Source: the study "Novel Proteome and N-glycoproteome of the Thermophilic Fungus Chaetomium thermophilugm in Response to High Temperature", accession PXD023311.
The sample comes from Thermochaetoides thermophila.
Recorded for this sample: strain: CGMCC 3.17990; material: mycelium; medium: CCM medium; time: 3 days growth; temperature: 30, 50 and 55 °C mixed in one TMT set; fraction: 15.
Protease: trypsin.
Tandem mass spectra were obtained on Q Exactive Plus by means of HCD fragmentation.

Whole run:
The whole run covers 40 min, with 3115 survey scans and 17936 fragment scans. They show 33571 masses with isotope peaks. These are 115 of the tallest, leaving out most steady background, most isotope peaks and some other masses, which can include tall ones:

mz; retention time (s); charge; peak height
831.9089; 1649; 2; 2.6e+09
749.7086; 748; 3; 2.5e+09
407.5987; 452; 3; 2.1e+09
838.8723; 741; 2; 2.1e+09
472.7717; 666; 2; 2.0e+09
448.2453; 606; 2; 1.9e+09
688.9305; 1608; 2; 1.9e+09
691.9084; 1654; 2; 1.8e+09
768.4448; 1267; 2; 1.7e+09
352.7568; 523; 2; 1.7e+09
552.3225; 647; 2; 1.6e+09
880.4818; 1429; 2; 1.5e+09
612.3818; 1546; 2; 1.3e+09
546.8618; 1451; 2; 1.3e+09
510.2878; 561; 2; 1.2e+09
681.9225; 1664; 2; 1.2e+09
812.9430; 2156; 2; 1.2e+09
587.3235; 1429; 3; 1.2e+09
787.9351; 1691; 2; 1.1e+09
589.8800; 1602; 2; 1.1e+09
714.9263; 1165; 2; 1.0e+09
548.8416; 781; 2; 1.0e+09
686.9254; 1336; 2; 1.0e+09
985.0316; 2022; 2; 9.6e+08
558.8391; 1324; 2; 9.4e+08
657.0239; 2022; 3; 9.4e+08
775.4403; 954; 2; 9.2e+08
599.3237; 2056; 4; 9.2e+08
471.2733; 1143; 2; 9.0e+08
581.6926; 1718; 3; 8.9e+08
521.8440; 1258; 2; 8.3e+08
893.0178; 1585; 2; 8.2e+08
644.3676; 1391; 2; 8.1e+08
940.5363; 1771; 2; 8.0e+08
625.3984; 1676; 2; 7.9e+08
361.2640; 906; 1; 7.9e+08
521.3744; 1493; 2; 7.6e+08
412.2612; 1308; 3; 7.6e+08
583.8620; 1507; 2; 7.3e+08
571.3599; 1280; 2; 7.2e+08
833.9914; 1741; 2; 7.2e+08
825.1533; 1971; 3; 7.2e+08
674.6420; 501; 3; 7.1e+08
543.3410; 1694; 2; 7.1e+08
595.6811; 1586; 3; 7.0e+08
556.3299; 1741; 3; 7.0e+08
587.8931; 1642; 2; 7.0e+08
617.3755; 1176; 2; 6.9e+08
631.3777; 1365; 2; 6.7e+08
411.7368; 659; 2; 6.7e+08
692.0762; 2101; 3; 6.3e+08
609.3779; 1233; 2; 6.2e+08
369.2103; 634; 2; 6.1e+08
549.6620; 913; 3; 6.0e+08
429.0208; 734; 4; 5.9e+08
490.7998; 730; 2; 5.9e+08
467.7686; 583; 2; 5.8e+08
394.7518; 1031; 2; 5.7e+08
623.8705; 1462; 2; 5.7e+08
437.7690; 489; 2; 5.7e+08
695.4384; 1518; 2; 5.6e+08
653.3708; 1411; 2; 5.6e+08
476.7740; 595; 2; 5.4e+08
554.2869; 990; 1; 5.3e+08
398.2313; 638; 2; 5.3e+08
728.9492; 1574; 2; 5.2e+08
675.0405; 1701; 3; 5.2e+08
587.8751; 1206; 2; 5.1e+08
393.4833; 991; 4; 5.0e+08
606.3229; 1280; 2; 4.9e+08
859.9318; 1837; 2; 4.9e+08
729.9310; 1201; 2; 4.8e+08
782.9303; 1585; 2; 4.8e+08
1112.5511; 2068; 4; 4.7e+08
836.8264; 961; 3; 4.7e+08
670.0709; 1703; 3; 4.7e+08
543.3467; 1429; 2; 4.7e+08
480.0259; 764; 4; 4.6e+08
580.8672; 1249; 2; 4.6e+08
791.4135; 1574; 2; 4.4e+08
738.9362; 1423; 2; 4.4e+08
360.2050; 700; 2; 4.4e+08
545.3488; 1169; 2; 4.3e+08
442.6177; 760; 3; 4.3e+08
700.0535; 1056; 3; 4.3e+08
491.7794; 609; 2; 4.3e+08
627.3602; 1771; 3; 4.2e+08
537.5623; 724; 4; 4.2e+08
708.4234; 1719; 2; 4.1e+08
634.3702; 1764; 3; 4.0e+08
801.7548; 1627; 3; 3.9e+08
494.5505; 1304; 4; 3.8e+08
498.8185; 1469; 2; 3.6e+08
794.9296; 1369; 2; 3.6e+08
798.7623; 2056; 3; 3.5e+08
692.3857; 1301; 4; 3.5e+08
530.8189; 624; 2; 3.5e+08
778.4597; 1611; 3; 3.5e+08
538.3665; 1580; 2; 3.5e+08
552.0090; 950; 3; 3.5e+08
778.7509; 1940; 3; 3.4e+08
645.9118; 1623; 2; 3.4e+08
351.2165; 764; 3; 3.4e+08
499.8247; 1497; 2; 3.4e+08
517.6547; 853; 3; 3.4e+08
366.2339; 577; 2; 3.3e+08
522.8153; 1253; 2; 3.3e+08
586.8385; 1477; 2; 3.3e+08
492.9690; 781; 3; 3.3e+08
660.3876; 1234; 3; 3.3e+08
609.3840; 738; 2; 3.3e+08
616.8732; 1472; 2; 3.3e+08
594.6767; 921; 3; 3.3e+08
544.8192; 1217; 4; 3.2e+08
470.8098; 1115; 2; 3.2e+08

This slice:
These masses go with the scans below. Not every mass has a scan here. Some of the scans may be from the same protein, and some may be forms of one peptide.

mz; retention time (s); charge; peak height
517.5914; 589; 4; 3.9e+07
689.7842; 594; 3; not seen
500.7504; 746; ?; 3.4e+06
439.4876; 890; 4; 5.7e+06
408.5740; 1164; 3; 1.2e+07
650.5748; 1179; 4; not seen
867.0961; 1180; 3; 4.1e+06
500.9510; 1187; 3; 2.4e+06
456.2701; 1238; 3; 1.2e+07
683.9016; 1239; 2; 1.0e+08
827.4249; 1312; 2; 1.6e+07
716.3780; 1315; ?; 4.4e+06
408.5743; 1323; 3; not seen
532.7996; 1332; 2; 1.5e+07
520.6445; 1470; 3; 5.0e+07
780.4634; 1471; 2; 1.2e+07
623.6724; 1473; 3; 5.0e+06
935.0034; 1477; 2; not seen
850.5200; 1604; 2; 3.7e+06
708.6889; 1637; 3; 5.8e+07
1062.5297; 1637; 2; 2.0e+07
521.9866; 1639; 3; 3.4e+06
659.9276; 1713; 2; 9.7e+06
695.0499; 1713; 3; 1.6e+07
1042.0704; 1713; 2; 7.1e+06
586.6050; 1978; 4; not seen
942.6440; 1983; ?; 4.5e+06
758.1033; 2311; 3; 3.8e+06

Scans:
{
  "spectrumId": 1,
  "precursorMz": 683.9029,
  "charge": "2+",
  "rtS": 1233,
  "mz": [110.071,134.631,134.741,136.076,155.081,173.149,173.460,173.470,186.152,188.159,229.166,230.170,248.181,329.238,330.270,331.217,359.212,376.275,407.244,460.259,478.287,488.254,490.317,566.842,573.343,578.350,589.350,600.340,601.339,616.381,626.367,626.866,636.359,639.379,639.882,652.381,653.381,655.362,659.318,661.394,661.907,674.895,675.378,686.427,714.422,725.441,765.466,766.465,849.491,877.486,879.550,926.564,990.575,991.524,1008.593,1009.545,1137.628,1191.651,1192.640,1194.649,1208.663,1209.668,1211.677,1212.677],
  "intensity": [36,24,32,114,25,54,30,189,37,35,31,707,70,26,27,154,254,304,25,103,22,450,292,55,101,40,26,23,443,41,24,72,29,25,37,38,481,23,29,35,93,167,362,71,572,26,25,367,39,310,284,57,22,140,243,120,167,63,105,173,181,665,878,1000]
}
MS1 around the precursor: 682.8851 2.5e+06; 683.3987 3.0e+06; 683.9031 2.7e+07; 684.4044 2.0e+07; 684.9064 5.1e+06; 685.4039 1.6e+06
Proposed sequence: (+229.16)-EELLYNK(+229.16)
Posterior probability: 99%
Source protein: Oxidoreductase-like protein (CTHT_0050220, G0SBG8, Chaetomium thermophilum)
Assigned peaks:
136.08 Imm-Y
230.17 whole tag
331.22 a1
359.21 b1
376.28 y1
460.26 a2
488.25 b2
490.32 y2
573.34 a3
601.34 b3
636.36 y3-NH3
653.38 y3
674.90 precursor-H2O²⁺
686.43 a4
714.42 b4
766.47 y4
849.49 a5
877.49 b5
879.55 y5
990.58 y6-H2O
991.52 b6
1008.59 y6

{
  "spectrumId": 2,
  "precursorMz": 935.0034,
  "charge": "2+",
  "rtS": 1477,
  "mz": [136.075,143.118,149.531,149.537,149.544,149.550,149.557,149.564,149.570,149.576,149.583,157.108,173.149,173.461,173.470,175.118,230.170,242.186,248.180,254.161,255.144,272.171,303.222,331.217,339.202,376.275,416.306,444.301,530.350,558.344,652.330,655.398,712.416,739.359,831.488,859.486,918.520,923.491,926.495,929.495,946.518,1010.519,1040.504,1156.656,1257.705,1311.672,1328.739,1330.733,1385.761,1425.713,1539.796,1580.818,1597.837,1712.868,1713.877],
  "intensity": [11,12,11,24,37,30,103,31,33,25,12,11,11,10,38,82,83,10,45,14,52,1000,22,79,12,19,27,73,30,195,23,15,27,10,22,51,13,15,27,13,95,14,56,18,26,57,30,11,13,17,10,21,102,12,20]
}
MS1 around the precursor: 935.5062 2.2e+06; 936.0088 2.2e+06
Proposed sequence: (+229.16)-TLNPGFSPLTAGPDPR
Posterior probability: 99%
Source protein: 2-methoxy-6-polyprenyl-1,4-benzoquinol methylase, mitochondrial (COQ5, G0S8V1, Chaetomium thermophilum)
Assigned peaks:
157.11 y1-H2O
175.12 y1
230.17 whole tag
254.16 y2-H2O
255.14 y2-NH3
272.17 y2
303.22 a1
331.22 b1
416.31 a2
444.30 b2
530.35 a3
558.34 b3
655.40 b4
712.42 b5
831.49 a6
859.49 b6
918.52 a7
923.49 y9
926.50 precursor-NH3²⁺
929.50 b7-NH3
946.52 b7
1010.52 y10
1156.66 b9
1257.71 b10
1311.67 y13
1328.74 b11
1385.76 b12
1425.71 y14
1580.82 b14-NH3
1597.84 b14

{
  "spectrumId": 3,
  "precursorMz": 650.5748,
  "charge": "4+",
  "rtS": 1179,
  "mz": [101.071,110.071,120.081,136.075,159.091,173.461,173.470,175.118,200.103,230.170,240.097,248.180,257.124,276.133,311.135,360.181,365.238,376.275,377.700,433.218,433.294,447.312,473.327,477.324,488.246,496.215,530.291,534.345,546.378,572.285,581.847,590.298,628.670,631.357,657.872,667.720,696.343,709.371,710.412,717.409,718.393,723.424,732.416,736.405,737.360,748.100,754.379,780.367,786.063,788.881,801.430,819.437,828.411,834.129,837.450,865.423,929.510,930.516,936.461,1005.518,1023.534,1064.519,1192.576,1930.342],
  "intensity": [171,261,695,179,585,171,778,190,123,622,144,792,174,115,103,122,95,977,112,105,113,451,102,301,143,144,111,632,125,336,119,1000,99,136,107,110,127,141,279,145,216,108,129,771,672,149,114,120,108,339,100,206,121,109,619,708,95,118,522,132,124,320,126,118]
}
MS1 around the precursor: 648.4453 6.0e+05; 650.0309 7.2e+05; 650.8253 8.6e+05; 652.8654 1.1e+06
Proposed sequence: (+229.16)-DGSTFQAQQQANAWTSN(+0.98)GTK(+229.16)
Posterior probability: 95%
Source protein: Uncharacterized protein (CTHT_0060120, G0SEY3, Chaetomium thermophilum)
Assigned peaks:
101.07 Imm-Q
120.08 Imm-F
159.09 Imm-W
200.10 internal-QA
230.17 whole tag
257.12 internal-QQ
276.13 internal-FQ
376.28 y1
477.32 y2
534.35 y3
572.29 b4-H2O
590.30 b4
631.36 y4-H2O
709.37 a5
718.39 y5-H2O
736.41 y5
737.36 b5
819.44 y6-H2O
837.45 y6
865.42 b6
936.46 b7
1005.52 y7-H2O
1023.53 y7
1064.52 b8
1192.58 b9

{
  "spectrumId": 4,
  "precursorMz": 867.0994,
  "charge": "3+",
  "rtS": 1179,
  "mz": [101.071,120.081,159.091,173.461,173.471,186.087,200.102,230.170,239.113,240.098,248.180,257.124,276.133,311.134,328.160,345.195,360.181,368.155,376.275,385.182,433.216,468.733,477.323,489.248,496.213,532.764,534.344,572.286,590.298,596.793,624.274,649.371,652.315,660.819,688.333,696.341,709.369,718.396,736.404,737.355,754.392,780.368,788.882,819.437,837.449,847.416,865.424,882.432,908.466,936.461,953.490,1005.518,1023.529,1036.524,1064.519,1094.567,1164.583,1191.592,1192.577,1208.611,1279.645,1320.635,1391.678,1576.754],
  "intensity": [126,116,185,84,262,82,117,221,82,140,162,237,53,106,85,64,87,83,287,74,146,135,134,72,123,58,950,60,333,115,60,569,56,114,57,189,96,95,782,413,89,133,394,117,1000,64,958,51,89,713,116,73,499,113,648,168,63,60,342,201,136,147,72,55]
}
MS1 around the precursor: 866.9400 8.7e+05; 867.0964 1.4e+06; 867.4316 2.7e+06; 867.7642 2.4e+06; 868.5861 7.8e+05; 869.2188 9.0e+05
The same neutral mass as scan 3, at another charge and at about the same time. Recurring here: that scan's b8, b9, y1, y2, y3, y5, y6 and y7.
Proposed sequence: (+229.16)-DGSTFQAQQQANAWTSN(+0.98)GTK(+229.16)
Posterior probability: 99%
Source protein: Uncharacterized protein (CTHT_0060120, G0SEY3, Chaetomium thermophilum)
Assigned peaks:
101.07 Imm-Q
120.08 Imm-F
159.09 Imm-W
186.09 internal-AN
200.10 internal-QA
230.17 whole tag
257.12 internal-QQ
276.13 internal-FQ
328.16 internal-QAQ
345.20 b1
376.28 y1
385.18 internal-QQQ
477.32 y2
489.25 b3
534.34 y3
572.29 b4-H2O
590.30 b4
649.37 y4
718.40 y5-H2O
736.40 y5
819.44 y6-H2O
837.45 y6
847.42 b6-H2O
865.42 b6
908.47 a7
936.46 b7
1005.52 y7-H2O
1023.53 y7
1036.52 a8
1064.52 b8
1094.57 y8
1164.58 a9
1191.59 y9-NH3
1192.58 b9
1208.61 y9
1279.65 y10
1320.64 b10
1391.68 b11
1576.75 b13

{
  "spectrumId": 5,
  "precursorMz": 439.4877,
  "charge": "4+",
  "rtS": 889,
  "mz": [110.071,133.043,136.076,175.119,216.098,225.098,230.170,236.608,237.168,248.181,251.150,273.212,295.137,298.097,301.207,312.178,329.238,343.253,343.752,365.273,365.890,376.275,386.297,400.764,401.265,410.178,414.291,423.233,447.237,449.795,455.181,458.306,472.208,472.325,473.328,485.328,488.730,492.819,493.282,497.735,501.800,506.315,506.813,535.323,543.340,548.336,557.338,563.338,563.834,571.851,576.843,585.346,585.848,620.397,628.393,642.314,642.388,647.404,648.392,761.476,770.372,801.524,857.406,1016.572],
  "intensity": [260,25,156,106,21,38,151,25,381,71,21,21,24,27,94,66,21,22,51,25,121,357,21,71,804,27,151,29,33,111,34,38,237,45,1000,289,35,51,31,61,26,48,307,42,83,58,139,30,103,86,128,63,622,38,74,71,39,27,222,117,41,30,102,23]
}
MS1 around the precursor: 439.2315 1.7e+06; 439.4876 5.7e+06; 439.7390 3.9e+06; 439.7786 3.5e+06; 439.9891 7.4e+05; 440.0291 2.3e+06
Proposed sequence: (+229.16)-ALAYIHSQGIC(+57.02)HR
Posterior probability: 99%
Source protein: Glycogen synthase kinase 3-like protein (CTHT_0061960, G0SE04, Chaetomium thermophilum)
Assigned peaks:
110.07 Imm-H
133.04 Imm-C(cam)
136.08 Imm-Y
175.12 y1
230.17 whole tag
236.61 y3²⁺
273.21 a1
301.21 b1
312.18 y2
386.30 a2
410.18 internal-HSQG
414.29 b2
455.18 y3-NH3
472.21 y3
485.33 b3
488.73 y8-H2O²⁺
493.28 b7²⁺
497.74 y8²⁺
620.40 a4
642.31 y5
648.39 b4
761.48 b5
770.37 y6
857.41 y7

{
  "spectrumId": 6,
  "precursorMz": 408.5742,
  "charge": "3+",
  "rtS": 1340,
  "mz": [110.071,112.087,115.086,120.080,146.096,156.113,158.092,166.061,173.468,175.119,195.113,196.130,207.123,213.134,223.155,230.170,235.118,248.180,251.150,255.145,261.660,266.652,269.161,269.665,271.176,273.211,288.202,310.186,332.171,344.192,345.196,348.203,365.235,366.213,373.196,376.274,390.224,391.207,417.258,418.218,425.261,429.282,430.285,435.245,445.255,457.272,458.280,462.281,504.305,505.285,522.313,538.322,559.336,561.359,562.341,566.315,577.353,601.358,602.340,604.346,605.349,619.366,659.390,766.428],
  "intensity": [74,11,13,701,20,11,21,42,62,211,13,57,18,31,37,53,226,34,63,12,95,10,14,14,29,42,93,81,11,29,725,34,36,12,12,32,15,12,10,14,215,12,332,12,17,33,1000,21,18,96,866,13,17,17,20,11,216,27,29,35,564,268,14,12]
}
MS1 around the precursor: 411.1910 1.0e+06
Proposed sequence: (+229.16)-DLFPPHLR
Posterior probability: 99%
Source protein: N-acetyltransferase domain-containing protein (CTHT_0010460, G0S0L7, Chaetomium thermophilum)
Assigned peaks:
110.07 Imm-H
112.09 Imm-R-NH3
120.08 Imm-F
158.09 y1-NH3
175.12 y1
195.11 internal-PP
207.12 internal-PH-CO
213.13 y3²⁺
223.16 internal-HL-CO
230.17 whole tag
235.12 internal-PH
251.15 internal-HL
261.66 y4²⁺
271.18 y2-NH3
288.20 y2
310.19 y5²⁺
332.17 internal-PPH
345.20 b1
348.20 internal-PHL
425.26 y3
430.29 a2
445.26 internal-PPHL
458.28 b2
504.31 y4-H2O
505.29 y4-NH3
522.31 y4
577.35 a3
602.34 y5-NH3
605.35 b3
619.37 y5
766.43 y6

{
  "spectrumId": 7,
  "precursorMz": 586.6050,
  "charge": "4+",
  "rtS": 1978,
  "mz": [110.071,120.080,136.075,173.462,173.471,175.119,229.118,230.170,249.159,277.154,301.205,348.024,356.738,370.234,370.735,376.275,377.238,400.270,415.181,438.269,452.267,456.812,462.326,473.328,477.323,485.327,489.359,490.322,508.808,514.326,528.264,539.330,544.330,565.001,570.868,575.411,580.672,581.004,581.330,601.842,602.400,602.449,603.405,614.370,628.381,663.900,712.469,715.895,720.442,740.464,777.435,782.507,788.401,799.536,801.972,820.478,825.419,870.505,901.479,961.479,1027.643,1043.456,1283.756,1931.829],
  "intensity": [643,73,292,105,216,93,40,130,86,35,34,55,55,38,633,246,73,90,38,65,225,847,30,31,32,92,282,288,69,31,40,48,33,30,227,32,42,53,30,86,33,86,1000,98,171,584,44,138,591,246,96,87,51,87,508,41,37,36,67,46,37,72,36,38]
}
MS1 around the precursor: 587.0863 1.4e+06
Proposed sequence: not identified

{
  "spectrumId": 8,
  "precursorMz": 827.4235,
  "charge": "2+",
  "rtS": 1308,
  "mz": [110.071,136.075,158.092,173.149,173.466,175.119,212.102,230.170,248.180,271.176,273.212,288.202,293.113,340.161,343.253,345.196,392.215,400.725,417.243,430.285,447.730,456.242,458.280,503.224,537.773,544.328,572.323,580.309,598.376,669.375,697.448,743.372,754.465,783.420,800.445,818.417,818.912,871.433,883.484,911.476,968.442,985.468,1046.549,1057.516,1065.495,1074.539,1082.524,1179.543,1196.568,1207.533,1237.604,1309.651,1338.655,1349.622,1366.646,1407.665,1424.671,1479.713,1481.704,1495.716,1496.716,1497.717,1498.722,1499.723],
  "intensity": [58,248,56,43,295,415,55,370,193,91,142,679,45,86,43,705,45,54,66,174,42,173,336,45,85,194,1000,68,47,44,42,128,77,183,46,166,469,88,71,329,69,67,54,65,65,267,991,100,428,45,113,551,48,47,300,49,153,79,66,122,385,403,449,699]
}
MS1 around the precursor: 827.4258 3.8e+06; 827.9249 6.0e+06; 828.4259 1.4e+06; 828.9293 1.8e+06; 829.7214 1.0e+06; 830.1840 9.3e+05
Proposed sequence: (+229.16)-DLNPNQYYEIR
Posterior probability: 99%
Source protein: Probable lysine--tRNA ligase, cytoplasmic (CTHT_0044380, G0S934, Chaetomium thermophilum)
Assigned peaks:
136.08 Imm-Y
158.09 y1-NH3
175.12 y1
212.10 internal-NP
230.17 whole tag
271.18 y2-NH3
288.20 y2
293.11 internal-YE
340.16 internal-PNQ
345.20 b1
417.24 y3
430.29 a2
458.28 b2
503.22 internal-PNQY
544.33 a3
572.32 b3
580.31 y4
669.38 b4
743.37 y5
783.42 b5
818.42 precursor-H2O²⁺
818.91 precursor-NH3²⁺
871.43 y6
883.48 a6
911.48 b6
968.44 y7-NH3
985.47 y7
1046.55 a7
1057.52 b7-NH3
1065.50 y8-NH3
1074.54 b7
1082.52 y8
1179.54 y9-NH3
1196.57 y9
1237.60 b8
1309.65 y10
1338.66 a9
1349.62 b9-NH3
1366.65 b9

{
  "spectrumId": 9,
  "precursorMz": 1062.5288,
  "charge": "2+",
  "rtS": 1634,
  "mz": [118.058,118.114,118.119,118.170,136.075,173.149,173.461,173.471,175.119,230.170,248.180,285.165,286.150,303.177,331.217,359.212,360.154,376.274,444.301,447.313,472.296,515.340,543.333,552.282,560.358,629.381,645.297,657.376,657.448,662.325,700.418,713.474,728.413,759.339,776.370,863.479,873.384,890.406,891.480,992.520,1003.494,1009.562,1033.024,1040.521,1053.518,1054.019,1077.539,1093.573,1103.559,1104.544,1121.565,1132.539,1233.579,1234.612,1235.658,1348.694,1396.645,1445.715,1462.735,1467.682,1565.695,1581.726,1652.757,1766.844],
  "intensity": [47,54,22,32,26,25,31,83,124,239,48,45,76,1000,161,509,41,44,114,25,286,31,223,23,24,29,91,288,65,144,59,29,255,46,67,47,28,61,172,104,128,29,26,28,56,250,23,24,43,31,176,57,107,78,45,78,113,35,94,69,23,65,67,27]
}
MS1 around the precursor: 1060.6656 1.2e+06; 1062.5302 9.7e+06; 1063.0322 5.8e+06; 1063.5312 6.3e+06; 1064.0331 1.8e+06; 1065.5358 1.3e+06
Proposed sequence: (+229.16)-EIANAYTELNNPFDQR
Posterior probability: 99%
Source protein: Probable lysine--tRNA ligase, cytoplasmic (CTHT_0044380, G0S934, Chaetomium thermophilum)
Assigned peaks:
136.08 Imm-Y
175.12 y1
230.17 whole tag
285.17 y2-H2O
286.15 y2-NH3
303.18 y2
331.22 a1
359.21 b1
360.15 internal-PFD
444.30 a2
472.30 b2
515.34 a3
543.33 b3
629.38 a4
645.30 y5-NH3
657.38 b4
662.33 y5
700.42 a5
728.41 b5
759.34 y6-NH3
776.37 y6
863.48 a6
873.38 y7-NH3
890.41 y7
891.48 b6
992.52 b7
1003.49 y8
1053.52 precursor-H2O²⁺
1054.02 precursor-NH3²⁺
1093.57 a8
1103.56 b8-H2O
1104.54 b8-NH3
1121.57 b8
1132.54 y9
1233.58 y10
1348.69 b10
1396.65 y11
1445.72 b11-NH3
1462.74 b11
1467.68 y12
1581.73 y13
1652.76 y14

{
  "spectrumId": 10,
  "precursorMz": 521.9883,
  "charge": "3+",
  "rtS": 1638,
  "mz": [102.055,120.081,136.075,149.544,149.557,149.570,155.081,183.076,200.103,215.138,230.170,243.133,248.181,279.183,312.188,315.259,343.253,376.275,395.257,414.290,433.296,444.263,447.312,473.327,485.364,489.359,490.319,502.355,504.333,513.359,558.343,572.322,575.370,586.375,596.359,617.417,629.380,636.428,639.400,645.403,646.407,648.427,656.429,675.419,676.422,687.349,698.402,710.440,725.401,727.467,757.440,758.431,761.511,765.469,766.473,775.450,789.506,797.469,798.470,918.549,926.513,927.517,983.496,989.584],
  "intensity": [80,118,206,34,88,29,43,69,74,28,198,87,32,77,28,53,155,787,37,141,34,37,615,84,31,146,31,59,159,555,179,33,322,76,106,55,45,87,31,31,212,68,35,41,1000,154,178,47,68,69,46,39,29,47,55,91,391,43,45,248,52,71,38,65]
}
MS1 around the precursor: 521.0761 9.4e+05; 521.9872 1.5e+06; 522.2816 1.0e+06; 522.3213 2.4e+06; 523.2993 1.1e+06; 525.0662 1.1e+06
Proposed sequence: (+229.16)-LAVYLEAQAK(+229.16)
Posterior probability: 99%
Source protein: Ubiquitin carboxyl-terminal hydrolase-like protein (CTHT_0026420, G0S6J3, Chaetomium thermophilum)
Assigned peaks:
102.06 Imm-E
136.08 Imm-Y
200.10 internal-AQ
215.14 internal-LE-CO
230.17 whole tag
243.13 internal-LE
315.26 a1
343.25 b1
376.28 y1
414.29 b2
447.31 y2
485.36 a3
513.36 b3
558.34 y3-NH3
575.37 y3
629.38 y4-NH3
646.41 y4
648.43 a4
676.42 b4
757.44 y5-H2O
761.51 a5
775.45 y5
789.51 b5
918.55 b6
989.58 b7

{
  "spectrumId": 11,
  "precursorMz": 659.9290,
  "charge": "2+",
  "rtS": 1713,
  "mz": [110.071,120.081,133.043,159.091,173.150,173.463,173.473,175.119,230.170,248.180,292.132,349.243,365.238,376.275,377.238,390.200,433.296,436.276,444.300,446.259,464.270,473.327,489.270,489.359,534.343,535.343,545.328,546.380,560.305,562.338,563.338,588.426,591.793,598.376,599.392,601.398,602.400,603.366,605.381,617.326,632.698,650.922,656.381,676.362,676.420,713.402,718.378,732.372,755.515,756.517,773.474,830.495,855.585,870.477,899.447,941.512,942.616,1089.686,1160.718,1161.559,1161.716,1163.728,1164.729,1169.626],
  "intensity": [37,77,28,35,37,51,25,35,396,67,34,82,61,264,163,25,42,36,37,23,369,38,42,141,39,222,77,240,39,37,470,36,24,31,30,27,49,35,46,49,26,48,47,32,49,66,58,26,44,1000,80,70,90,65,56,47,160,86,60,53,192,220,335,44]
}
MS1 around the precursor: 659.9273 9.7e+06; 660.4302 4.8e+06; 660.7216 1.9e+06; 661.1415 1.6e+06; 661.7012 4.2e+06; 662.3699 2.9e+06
Proposed sequence: (+229.16)-FSVPIGLK(+229.16)
Posterior probability: 99%
Source protein: Thymocyte nuclear protein 1 (CTHT_0020080, G0S386, Chaetomium thermophilum)
Assigned peaks:
120.08 Imm-F
230.17 whole tag
349.24 a1
376.28 y1
377.24 b1
436.28 a2
446.26 b2-H2O
464.27 b2
489.36 y2
535.34 a3
545.33 b3-H2O
546.38 y3
563.34 b3
650.92 precursor-H2O²⁺
756.52 y5
773.47 b5
830.50 b6
855.59 y6
942.62 y7

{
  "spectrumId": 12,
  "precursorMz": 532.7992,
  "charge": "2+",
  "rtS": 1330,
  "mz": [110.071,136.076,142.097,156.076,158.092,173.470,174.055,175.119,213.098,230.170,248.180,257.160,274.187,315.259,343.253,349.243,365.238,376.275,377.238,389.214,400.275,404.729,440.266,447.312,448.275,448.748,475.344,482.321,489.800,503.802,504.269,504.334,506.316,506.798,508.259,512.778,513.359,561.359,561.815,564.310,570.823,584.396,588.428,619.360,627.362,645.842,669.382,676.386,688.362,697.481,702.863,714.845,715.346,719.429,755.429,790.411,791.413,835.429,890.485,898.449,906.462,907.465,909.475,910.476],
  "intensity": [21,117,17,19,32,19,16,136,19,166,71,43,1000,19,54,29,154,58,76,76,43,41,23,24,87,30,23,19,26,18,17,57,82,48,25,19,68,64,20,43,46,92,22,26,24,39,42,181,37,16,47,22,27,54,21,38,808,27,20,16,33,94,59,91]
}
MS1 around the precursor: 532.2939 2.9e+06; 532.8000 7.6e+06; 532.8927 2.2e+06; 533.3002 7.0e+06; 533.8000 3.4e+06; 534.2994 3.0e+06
Proposed sequence: (+229.16)-FALDDVR
Posterior probability: 99%
Source protein: RNA-binding protein VTS1 (CTHT_0027430, G0S749, Chaetomium thermophilum)
Assigned peaks:
158.09 y1-NH3
175.12 y1
230.17 whole tag
257.16 y2-NH3
274.19 y2
349.24 a1
377.24 b1
389.21 y3
448.28 b2
561.36 b3
676.39 b4
688.36 y6
791.41 b5
890.49 b6

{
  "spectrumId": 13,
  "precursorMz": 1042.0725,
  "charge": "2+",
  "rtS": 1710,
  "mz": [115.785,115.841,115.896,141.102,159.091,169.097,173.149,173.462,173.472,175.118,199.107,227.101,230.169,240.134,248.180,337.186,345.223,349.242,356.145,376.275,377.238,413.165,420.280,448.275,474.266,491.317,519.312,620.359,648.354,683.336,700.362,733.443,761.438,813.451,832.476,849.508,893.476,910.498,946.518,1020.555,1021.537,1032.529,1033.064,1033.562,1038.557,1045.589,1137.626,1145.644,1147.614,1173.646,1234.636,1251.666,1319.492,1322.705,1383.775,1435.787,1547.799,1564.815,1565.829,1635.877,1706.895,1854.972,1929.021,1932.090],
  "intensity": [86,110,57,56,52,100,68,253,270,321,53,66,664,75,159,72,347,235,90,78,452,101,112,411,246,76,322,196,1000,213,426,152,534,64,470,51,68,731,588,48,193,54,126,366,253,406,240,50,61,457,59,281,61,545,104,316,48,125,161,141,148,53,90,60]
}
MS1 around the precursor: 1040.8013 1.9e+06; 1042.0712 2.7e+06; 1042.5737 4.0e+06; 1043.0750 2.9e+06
Proposed sequence: (+229.16)-FAAEIANVQPLPEEGIR
Posterior probability: 99%
Source protein: Probable lysine--tRNA ligase, cytoplasmic (CTHT_0044380, G0S934, Chaetomium thermophilum)
Assigned peaks:
175.12 y1
199.11 internal-PE-CO
227.10 internal-PE
230.17 whole tag
345.22 y3
349.24 a1
356.15 internal-PEE
377.24 b1
413.17 internal-PEEG
420.28 a2
448.28 b2
474.27 y4
491.32 a3
519.31 b3
620.36 a4
648.35 b4
683.34 y6-NH3
700.36 y6
733.44 a5
761.44 b5
813.45 y7
832.48 b6
893.48 y8-NH3
910.50 y8
946.52 b7
1021.54 y9-NH3
1033.06 precursor-H2O²⁺
1033.56 precursor-NH3²⁺
1038.56 y9
1045.59 b8
1137.63 y10
1145.64 a9
1173.65 b9
1234.64 y11-NH3
1251.67 y11
1322.71 y12
1383.78 b11
1435.79 y13
1547.80 y14-NH3
1635.88 y15
1706.90 y16

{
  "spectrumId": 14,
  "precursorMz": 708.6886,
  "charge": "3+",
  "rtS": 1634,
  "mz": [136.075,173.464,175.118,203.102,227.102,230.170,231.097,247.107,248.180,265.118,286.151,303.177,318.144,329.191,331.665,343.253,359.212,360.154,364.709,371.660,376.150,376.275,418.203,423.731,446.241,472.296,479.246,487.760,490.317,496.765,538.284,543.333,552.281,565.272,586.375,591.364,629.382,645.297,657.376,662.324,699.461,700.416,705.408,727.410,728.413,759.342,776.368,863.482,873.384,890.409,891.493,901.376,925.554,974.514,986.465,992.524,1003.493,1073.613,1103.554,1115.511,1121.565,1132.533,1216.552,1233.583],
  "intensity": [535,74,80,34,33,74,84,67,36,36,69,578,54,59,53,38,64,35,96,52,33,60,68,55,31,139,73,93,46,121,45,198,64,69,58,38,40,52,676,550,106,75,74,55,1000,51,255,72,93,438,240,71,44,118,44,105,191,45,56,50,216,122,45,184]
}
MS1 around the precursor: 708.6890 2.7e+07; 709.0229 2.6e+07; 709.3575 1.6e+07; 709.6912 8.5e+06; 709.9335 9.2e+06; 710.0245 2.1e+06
Same neutral mass as scan 9, in a different charge state and at about the same time. Recurring here: that scan's y1, y2, y5, y6, y7, y8, y9 and y10.
Proposed sequence: (+229.16)-EIANAYTELNNPFDQR
Posterior probability: 99%
Source protein: Probable lysine--tRNA ligase, cytoplasmic (CTHT_0044380, G0S934, Chaetomium thermophilum)
Assigned peaks:
136.08 Imm-Y
175.12 y1
203.10 internal-TE-CO
230.17 whole tag
231.10 internal-TE
247.11 internal-YT-H2O
265.12 internal-YT
286.15 y2-NH3
303.18 y2
331.67 y5²⁺
359.21 b1
360.15 internal-PFD
418.20 y3
472.30 b2
543.33 b3
565.27 y4
629.38 a4
645.30 y5-NH3
657.38 b4
662.32 y5
700.42 a5
728.41 b5
759.34 y6-NH3
776.37 y6
873.38 y7-NH3
890.41 y7
974.51 b7-H2O
986.47 y8-NH3
992.52 b7
1003.49 y8
1103.55 b8-H2O
1115.51 y9-NH3
1121.57 b8
1132.53 y9
1216.55 y10-NH3
1233.58 y10

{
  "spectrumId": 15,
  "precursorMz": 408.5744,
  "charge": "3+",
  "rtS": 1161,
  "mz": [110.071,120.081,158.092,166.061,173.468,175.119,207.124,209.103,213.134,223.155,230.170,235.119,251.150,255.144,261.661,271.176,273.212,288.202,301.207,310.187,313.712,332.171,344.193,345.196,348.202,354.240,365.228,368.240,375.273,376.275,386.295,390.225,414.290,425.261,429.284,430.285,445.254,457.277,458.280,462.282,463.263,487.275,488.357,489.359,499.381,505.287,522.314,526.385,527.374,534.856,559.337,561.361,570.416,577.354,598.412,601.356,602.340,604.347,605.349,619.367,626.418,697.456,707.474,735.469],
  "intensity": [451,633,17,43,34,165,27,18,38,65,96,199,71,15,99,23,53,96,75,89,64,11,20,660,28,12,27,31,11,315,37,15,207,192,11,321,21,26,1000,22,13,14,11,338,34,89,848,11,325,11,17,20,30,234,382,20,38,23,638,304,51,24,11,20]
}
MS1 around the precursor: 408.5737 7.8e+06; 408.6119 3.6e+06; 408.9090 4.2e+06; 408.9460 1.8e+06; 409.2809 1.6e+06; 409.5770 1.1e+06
The same precursor as scan 6, but 3 min earlier. Shared peaks include scan 6's y1, y2, y3, y3²⁺, y4, y4²⁺, y5 and y5²⁺.
Proposed sequence: (+229.16)-DLFPPHLR
Posterior probability: 99%
Source protein: N-acetyltransferase domain-containing protein (CTHT_0010460, G0S0L7, Chaetomium thermophilum)
Assigned peaks:
110.07 Imm-H
120.08 Imm-F
158.09 y1-NH3
175.12 y1
207.12 internal-PH-CO
213.13 y3²⁺
223.16 internal-HL-CO
230.17 whole tag
235.12 internal-PH
251.15 internal-HL
261.66 y4²⁺
271.18 y2-NH3
288.20 y2
310.19 y5²⁺
332.17 internal-PPH
345.20 b1
348.20 internal-PHL
425.26 y3
430.29 a2
445.25 internal-PPHL
458.28 b2
505.29 y4-NH3
522.31 y4
577.35 a3
602.34 y5-NH3
605.35 b3
619.37 y5
Probably mixed in: (+229.16)-ALLAHIK(+229.16), charge 3, m/z 408.61; its peaks: y1 376.28, b2 414.29, y2 489.36, b3 527.37, b4 598.41, y3 626.42, y4 697.46, b5 735.47

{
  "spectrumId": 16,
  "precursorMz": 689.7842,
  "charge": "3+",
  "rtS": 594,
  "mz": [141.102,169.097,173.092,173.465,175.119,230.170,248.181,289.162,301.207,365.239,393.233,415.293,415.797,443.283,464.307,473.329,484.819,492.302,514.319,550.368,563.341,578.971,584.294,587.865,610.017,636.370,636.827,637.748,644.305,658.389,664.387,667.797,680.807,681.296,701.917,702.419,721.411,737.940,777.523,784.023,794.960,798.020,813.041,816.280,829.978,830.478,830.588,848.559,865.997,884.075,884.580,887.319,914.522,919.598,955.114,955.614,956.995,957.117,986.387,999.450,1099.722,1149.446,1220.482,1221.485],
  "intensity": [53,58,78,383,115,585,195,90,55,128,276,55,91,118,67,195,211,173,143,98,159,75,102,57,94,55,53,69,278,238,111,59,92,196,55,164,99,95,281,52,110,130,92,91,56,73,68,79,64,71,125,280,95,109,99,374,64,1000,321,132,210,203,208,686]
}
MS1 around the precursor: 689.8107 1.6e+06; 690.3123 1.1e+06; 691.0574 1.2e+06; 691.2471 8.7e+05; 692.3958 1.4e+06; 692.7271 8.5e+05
Proposed sequence: (+229.16)-AAAAPK(+229.16)PTAK(+229.16)PK(+229.16)
Posterior probability: 99%
Source protein: Probable lysine--tRNA ligase, cytoplasmic (CTHT_0044380, G0S934, Chaetomium thermophilum)
Assigned peaks:
230.17 whole tag
301.21 b1
415.80 y3²⁺
443.28 b3
473.33 y2
484.82 b6²⁺
514.32 b4
550.37 y6²⁺
777.52 y8²⁺
798.02 b10²⁺
813.04 y9²⁺
830.59 y3
848.56 y10²⁺
884.08 y11²⁺
884.58 y11²⁺ iso1
1099.72 y6

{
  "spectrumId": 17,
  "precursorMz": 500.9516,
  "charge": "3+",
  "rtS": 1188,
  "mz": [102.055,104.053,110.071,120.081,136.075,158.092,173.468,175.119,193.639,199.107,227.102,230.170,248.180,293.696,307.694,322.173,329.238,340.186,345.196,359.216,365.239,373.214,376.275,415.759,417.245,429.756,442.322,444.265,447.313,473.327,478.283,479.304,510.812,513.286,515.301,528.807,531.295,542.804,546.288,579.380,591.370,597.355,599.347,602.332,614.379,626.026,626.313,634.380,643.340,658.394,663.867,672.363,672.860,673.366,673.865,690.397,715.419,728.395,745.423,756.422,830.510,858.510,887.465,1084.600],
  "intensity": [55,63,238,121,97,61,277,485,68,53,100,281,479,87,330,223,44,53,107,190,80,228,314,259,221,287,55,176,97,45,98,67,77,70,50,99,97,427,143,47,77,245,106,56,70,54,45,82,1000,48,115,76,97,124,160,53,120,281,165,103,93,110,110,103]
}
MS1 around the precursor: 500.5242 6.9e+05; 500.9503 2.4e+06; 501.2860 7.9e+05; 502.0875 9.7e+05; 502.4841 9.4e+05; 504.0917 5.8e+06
Proposed sequence: (+229.16)-RVEMIPELER
Posterior probability: 99%
Source protein: Probable lysine--tRNA ligase, cytoplasmic (CTHT_0044380, G0S934, Chaetomium thermophilum)
Assigned peaks:
102.06 Imm-E
104.05 Imm-M
158.09 y1-NH3
175.12 y1
193.64 b1²⁺
199.11 internal-PE-CO
227.10 internal-PE
230.17 whole tag
307.69 b3²⁺
322.17 y5²⁺
340.19 internal-IPE
373.21 b4²⁺
417.25 y3
429.76 b5²⁺
478.28 b6²⁺
542.80 b7²⁺
546.29 y4
597.36 b3-NH3
599.35 b8²⁺
614.38 b3
626.31 y5-NH3
643.34 y5
663.87 b9²⁺
728.40 b4-NH3
745.42 b4
756.42 y6
830.51 a5
858.51 b5
887.47 y7
1084.60 b7

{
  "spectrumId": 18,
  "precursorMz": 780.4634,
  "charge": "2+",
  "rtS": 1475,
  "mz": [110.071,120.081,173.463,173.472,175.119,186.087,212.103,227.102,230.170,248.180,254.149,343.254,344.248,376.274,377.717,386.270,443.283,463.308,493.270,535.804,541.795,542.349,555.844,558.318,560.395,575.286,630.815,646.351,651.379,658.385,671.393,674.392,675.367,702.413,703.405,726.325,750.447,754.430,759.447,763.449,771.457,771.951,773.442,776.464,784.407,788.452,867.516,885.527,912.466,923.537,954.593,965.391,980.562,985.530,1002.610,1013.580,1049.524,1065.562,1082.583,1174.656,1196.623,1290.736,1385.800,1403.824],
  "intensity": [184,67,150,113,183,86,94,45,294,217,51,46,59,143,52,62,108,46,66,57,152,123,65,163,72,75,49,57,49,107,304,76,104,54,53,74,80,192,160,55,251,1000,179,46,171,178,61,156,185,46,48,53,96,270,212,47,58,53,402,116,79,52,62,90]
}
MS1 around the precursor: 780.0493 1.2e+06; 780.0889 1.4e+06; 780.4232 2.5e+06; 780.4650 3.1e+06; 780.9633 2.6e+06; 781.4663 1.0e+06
Proposed sequence: (+229.16)-RGDIIGIVGFAGR
Posterior probability: 99%
Source protein: Probable lysine--tRNA ligase, cytoplasmic (CTHT_0044380, G0S934, Chaetomium thermophilum)
Assigned peaks:
120.08 Imm-F
175.12 y1
230.17 whole tag
386.27 b1
555.84 b9²⁺
558.32 b3
771.46 precursor-H2O²⁺
771.95 precursor-NH3²⁺
954.59 b7
1002.61 y10
1174.66 y12
1385.80 b12
Probably mixed in: (+229.16)-GGVVETIQGANPPELTAAVER, charge 3, m/z 779.76; its peaks: b3 443.28, b4 542.35, y6 646.35, b5 671.39, b7 885.53, y9 985.53, b8 1013.58, y10 1082.58, y11 1196.62

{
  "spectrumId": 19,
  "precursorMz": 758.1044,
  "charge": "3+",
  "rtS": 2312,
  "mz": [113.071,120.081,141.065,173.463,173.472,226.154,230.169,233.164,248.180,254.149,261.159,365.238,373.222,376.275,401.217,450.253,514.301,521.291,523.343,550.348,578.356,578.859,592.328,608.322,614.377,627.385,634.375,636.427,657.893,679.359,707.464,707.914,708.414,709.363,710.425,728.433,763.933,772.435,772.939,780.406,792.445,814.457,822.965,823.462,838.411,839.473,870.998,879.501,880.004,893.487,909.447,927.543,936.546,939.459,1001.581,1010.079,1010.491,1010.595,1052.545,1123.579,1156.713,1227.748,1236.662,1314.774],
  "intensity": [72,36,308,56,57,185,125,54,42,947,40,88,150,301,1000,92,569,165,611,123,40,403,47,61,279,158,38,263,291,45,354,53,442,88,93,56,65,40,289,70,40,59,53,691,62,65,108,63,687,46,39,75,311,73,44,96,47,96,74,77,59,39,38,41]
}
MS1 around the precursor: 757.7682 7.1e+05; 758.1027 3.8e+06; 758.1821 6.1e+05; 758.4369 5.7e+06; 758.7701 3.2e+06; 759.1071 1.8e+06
Proposed sequence: no confident match

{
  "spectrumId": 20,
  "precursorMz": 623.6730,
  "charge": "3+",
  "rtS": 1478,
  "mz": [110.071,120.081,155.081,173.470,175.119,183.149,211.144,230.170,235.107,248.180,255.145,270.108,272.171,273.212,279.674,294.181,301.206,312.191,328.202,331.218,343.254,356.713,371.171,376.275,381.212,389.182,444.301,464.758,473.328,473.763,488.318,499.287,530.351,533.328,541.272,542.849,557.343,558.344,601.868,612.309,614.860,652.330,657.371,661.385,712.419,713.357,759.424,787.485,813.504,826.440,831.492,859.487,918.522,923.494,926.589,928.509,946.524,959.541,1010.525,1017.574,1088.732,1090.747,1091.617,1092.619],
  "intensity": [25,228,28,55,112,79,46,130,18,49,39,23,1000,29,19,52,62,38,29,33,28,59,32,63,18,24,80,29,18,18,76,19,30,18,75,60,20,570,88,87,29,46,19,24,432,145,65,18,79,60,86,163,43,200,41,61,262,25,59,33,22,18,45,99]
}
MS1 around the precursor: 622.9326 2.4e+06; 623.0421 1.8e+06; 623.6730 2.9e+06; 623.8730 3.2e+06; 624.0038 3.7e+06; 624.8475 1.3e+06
The same neutral mass as scan 2, at another charge and at about the same time. Recurring here: that scan's b3, b5, b6, b7, y1, y2, y9 and y10.
Proposed sequence: (+229.16)-TLNPGFSPLTAGPDPR
Posterior probability: 99%
Source protein: 2-methoxy-6-polyprenyl-1,4-benzoquinol methylase, mitochondrial (COQ5, G0S8V1, Chaetomium thermophilum)
Assigned peaks:
120.08 Imm-F
155.08 internal-PG
175.12 y1
183.15 internal-PL-CO
211.14 internal-PL
230.17 whole tag
235.11 internal-FS
255.15 y2-NH3
270.11 internal-GPD
272.17 y2
294.18 internal-PLT-H2O
312.19 internal-PLT
331.22 b1
389.18 internal-PGFS
444.30 b2
530.35 a3
541.27 y5
558.34 b3
612.31 y6
712.42 b5
713.36 y7
826.44 y8
831.49 a6
859.49 b6
918.52 a7
923.49 y9
928.51 b7-H2O
946.52 b7
1010.53 y10

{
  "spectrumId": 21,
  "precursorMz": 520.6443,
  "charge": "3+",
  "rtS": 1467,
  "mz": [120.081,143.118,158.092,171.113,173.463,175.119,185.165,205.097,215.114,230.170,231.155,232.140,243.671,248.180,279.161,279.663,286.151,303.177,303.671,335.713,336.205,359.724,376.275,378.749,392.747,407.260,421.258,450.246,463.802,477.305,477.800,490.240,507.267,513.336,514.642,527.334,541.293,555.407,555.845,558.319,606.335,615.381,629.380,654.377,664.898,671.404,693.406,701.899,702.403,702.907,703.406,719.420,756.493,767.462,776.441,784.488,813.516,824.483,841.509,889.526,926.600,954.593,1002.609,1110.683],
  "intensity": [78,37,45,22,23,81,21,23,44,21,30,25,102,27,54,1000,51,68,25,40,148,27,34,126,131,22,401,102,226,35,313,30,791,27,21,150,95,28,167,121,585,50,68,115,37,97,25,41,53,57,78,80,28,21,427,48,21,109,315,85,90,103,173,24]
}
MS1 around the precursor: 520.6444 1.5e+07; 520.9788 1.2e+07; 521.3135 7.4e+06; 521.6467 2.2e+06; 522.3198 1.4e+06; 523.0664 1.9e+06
Same neutral mass as scan 18, at another charge and at about the same time. Shared peaks include scan 18's b3, b7, b9²⁺, y1 and y10.
Proposed sequence: (+229.16)-RGDIIGIVGFAGR
Posterior probability: 99%
Source protein: Probable lysine--tRNA ligase, cytoplasmic (CTHT_0044380, G0S934, Chaetomium thermophilum)
Assigned peaks:
120.08 Imm-F
143.12 internal-IG-CO
158.09 y1-NH3
171.11 internal-IG
175.12 y1
205.10 internal-GF
215.11 y2-NH3
230.17 whole tag
232.14 y2
279.66 b3²⁺
286.15 y3-NH3
303.18 y3
303.67 y6²⁺
336.21 b4²⁺
392.75 b5²⁺
421.26 b6²⁺
450.25 y4
477.80 b7²⁺
490.24 y5-NH3
507.27 y5
514.64 precursor-H2O³⁺
527.33 b8²⁺
541.29 b3-NH3
555.85 b9²⁺
558.32 b3
606.34 y6
629.38 b10²⁺
654.38 b4-NH3
664.90 b11²⁺
671.40 b4
693.41 b12²⁺
719.42 y7
756.49 a5
767.46 b5-NH3
776.44 y8
784.49 b5
813.52 a6
824.48 b6-NH3
841.51 b6
889.53 y9
926.60 a7
954.59 b7
1002.61 y10
1110.68 b9

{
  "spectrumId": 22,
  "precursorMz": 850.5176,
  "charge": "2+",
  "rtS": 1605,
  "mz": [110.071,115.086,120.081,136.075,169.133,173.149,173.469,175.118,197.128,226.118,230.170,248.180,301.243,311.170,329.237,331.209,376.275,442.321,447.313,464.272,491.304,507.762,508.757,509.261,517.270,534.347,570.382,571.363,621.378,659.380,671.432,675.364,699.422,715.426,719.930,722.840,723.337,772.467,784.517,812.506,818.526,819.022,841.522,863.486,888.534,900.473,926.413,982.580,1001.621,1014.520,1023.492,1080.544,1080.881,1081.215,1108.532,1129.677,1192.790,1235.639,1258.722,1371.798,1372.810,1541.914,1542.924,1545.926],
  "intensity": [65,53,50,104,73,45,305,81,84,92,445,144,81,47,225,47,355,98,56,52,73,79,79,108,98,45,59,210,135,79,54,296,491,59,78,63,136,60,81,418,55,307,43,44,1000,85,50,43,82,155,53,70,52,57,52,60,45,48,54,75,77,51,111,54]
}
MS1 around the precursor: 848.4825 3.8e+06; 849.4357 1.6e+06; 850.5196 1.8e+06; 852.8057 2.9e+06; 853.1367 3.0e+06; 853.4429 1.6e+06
Proposed sequence: (+229.16)-VLEQIPGISSAK(+229.16)
Posterior probability: 99%
Source protein: DNA repair protein RAD51 homolog (CTHT_0009770, G0S0E8, Chaetomium thermophilum)
Assigned peaks:
230.17 whole tag
301.24 a1
329.24 b1
376.28 y1
442.32 b2
447.31 y2
534.35 y3
571.36 b3
621.38 y4
671.43 a4
699.42 b4
784.52 a5
812.51 b5
841.52 precursor-H2O²⁺
888.53 y7
1001.62 y8
1129.68 y9
1258.72 y10
1371.80 y11
1372.81 y11 iso1

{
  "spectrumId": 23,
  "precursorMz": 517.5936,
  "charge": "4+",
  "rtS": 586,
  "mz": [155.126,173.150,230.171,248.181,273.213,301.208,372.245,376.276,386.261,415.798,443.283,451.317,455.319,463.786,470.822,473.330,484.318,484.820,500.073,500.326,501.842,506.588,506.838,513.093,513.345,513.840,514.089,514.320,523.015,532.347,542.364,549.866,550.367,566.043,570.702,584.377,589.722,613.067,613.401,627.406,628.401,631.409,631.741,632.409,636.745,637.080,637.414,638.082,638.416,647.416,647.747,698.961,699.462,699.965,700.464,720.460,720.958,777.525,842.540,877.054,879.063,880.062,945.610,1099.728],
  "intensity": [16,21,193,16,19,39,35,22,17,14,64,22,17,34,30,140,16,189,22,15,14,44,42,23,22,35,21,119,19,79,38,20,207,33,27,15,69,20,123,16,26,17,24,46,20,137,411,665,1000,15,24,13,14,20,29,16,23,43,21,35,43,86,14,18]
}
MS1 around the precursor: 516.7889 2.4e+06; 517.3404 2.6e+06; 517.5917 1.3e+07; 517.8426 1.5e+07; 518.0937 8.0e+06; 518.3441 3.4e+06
The same neutral mass as scan 16, in a different charge state and at about the same time. The peaks in common include scan 16's b3, b4, b6²⁺, y2, y3²⁺, y6, y6²⁺ and y8²⁺.
Proposed sequence: (+229.16)-AAAAPK(+229.16)PTAK(+229.16)PK(+229.16)
Posterior probability: 99%
Source protein: Probable lysine--tRNA ligase, cytoplasmic (CTHT_0044380, G0S934, Chaetomium thermophilum)
Assigned peaks:
230.17 whole tag
273.21 a1
301.21 b1
372.25 b2
376.28 y1
415.80 y3²⁺
443.28 b3
451.32 y4²⁺
455.32 y2-H2O
473.33 y2
484.82 b6²⁺
501.84 y5²⁺
513.09 precursor-H2O⁴⁺
513.35 precursor-H2O⁴⁺ iso1
514.32 b4
532.35 b10³⁺
542.36 y9³⁺
550.37 y6²⁺
566.04 y10³⁺
589.72 y11³⁺
627.41 internal-K(+229.16)PTA
777.53 y8²⁺
1099.73 y6

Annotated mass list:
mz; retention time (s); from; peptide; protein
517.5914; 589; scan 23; (+229.16)-AAAAPK(+229.16)PTAK(+229.16)PK(+229.16); Probable lysine--tRNA ligase, cytoplasmic (G0S934)
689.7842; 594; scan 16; (+229.16)-AAAAPK(+229.16)PTAK(+229.16)PK(+229.16); Probable lysine--tRNA ligase, cytoplasmic (G0S934)
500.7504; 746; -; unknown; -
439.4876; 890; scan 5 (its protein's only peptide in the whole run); (+229.16)-ALAYIHSQGIC(+57.02)HR; Glycogen synthase kinase 3-like protein (G0SE04) (rests on one peptide)
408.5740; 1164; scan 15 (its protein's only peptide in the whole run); (+229.16)-DLFPPHLR; N-acetyltransferase domain-containing protein (G0S0L7) (rests on one peptide)
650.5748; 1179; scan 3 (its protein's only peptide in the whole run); (+229.16)-DGSTFQAQQQANAWTSN(+0.98)GTK(+229.16); Uncharacterized protein (G0SEY3) (rests on one peptide)
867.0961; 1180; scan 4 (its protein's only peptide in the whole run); (+229.16)-DGSTFQAQQQANAWTSN(+0.98)GTK(+229.16); Uncharacterized protein (G0SEY3) (rests on one peptide)
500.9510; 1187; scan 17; (+229.16)-RVEMIPELER; Probable lysine--tRNA ligase, cytoplasmic (G0S934)
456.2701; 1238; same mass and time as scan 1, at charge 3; (+229.16)-EELLYNK(+229.16); Oxidoreductase-like protein (G0SBG8)
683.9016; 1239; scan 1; (+229.16)-EELLYNK(+229.16); Oxidoreductase-like protein (G0SBG8)
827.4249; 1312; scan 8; (+229.16)-DLNPNQYYEIR; Probable lysine--tRNA ligase, cytoplasmic (G0S934)
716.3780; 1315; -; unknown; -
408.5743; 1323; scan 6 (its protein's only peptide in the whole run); (+229.16)-DLFPPHLR; N-acetyltransferase domain-containing protein (G0S0L7) (rests on one peptide)
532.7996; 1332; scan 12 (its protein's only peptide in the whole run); (+229.16)-FALDDVR; RNA-binding protein VTS1 (G0S749) (rests on one peptide)
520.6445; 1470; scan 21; (+229.16)-RGDIIGIVGFAGR; Probable lysine--tRNA ligase, cytoplasmic (G0S934)
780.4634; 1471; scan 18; (+229.16)-RGDIIGIVGFAGR; Probable lysine--tRNA ligase, cytoplasmic (G0S934)
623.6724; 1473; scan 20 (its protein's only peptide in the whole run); (+229.16)-TLNPGFSPLTAGPDPR; COQ5 (rests on one peptide)
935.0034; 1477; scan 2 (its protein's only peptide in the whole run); (+229.16)-TLNPGFSPLTAGPDPR; COQ5 (rests on one peptide)
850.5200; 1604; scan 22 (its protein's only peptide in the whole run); (+229.16)-VLEQIPGISSAK(+229.16); DNA repair protein RAD51 homolog (G0S0E8) (rests on one peptide)
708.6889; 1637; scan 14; (+229.16)-EIANAYTELNNPFDQR; Probable lysine--tRNA ligase, cytoplasmic (G0S934)
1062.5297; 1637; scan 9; (+229.16)-EIANAYTELNNPFDQR; Probable lysine--tRNA ligase, cytoplasmic (G0S934)
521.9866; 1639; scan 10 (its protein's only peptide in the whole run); (+229.16)-LAVYLEAQAK(+229.16); Ubiquitin carboxyl-terminal hydrolase-like protein (G0S6J3) (rests on one peptide)
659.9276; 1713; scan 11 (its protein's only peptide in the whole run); (+229.16)-FSVPIGLK(+229.16); Thymocyte nuclear protein 1 (G0S386) (rests on one peptide)
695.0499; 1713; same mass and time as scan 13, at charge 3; (+229.16)-FAAEIANVQPLPEEGIR; Probable lysine--tRNA ligase, cytoplasmic (G0S934)
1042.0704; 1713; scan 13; (+229.16)-FAAEIANVQPLPEEGIR; Probable lysine--tRNA ligase, cytoplasmic (G0S934)
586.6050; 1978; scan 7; unknown; -
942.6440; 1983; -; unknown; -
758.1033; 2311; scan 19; unknown; -

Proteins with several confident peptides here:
- Scans 8, 9, 13, 14, 16, 17, 18, 21 and 23: 6 peptides of Probable lysine--tRNA ligase, cytoplasmic (CTHT_0044380, G0S934, Chaetomium thermophilum). These scans cover residues 63-74, 83-93, 188-200, 410-419, 511-526 and 601-617 of its 656 residues.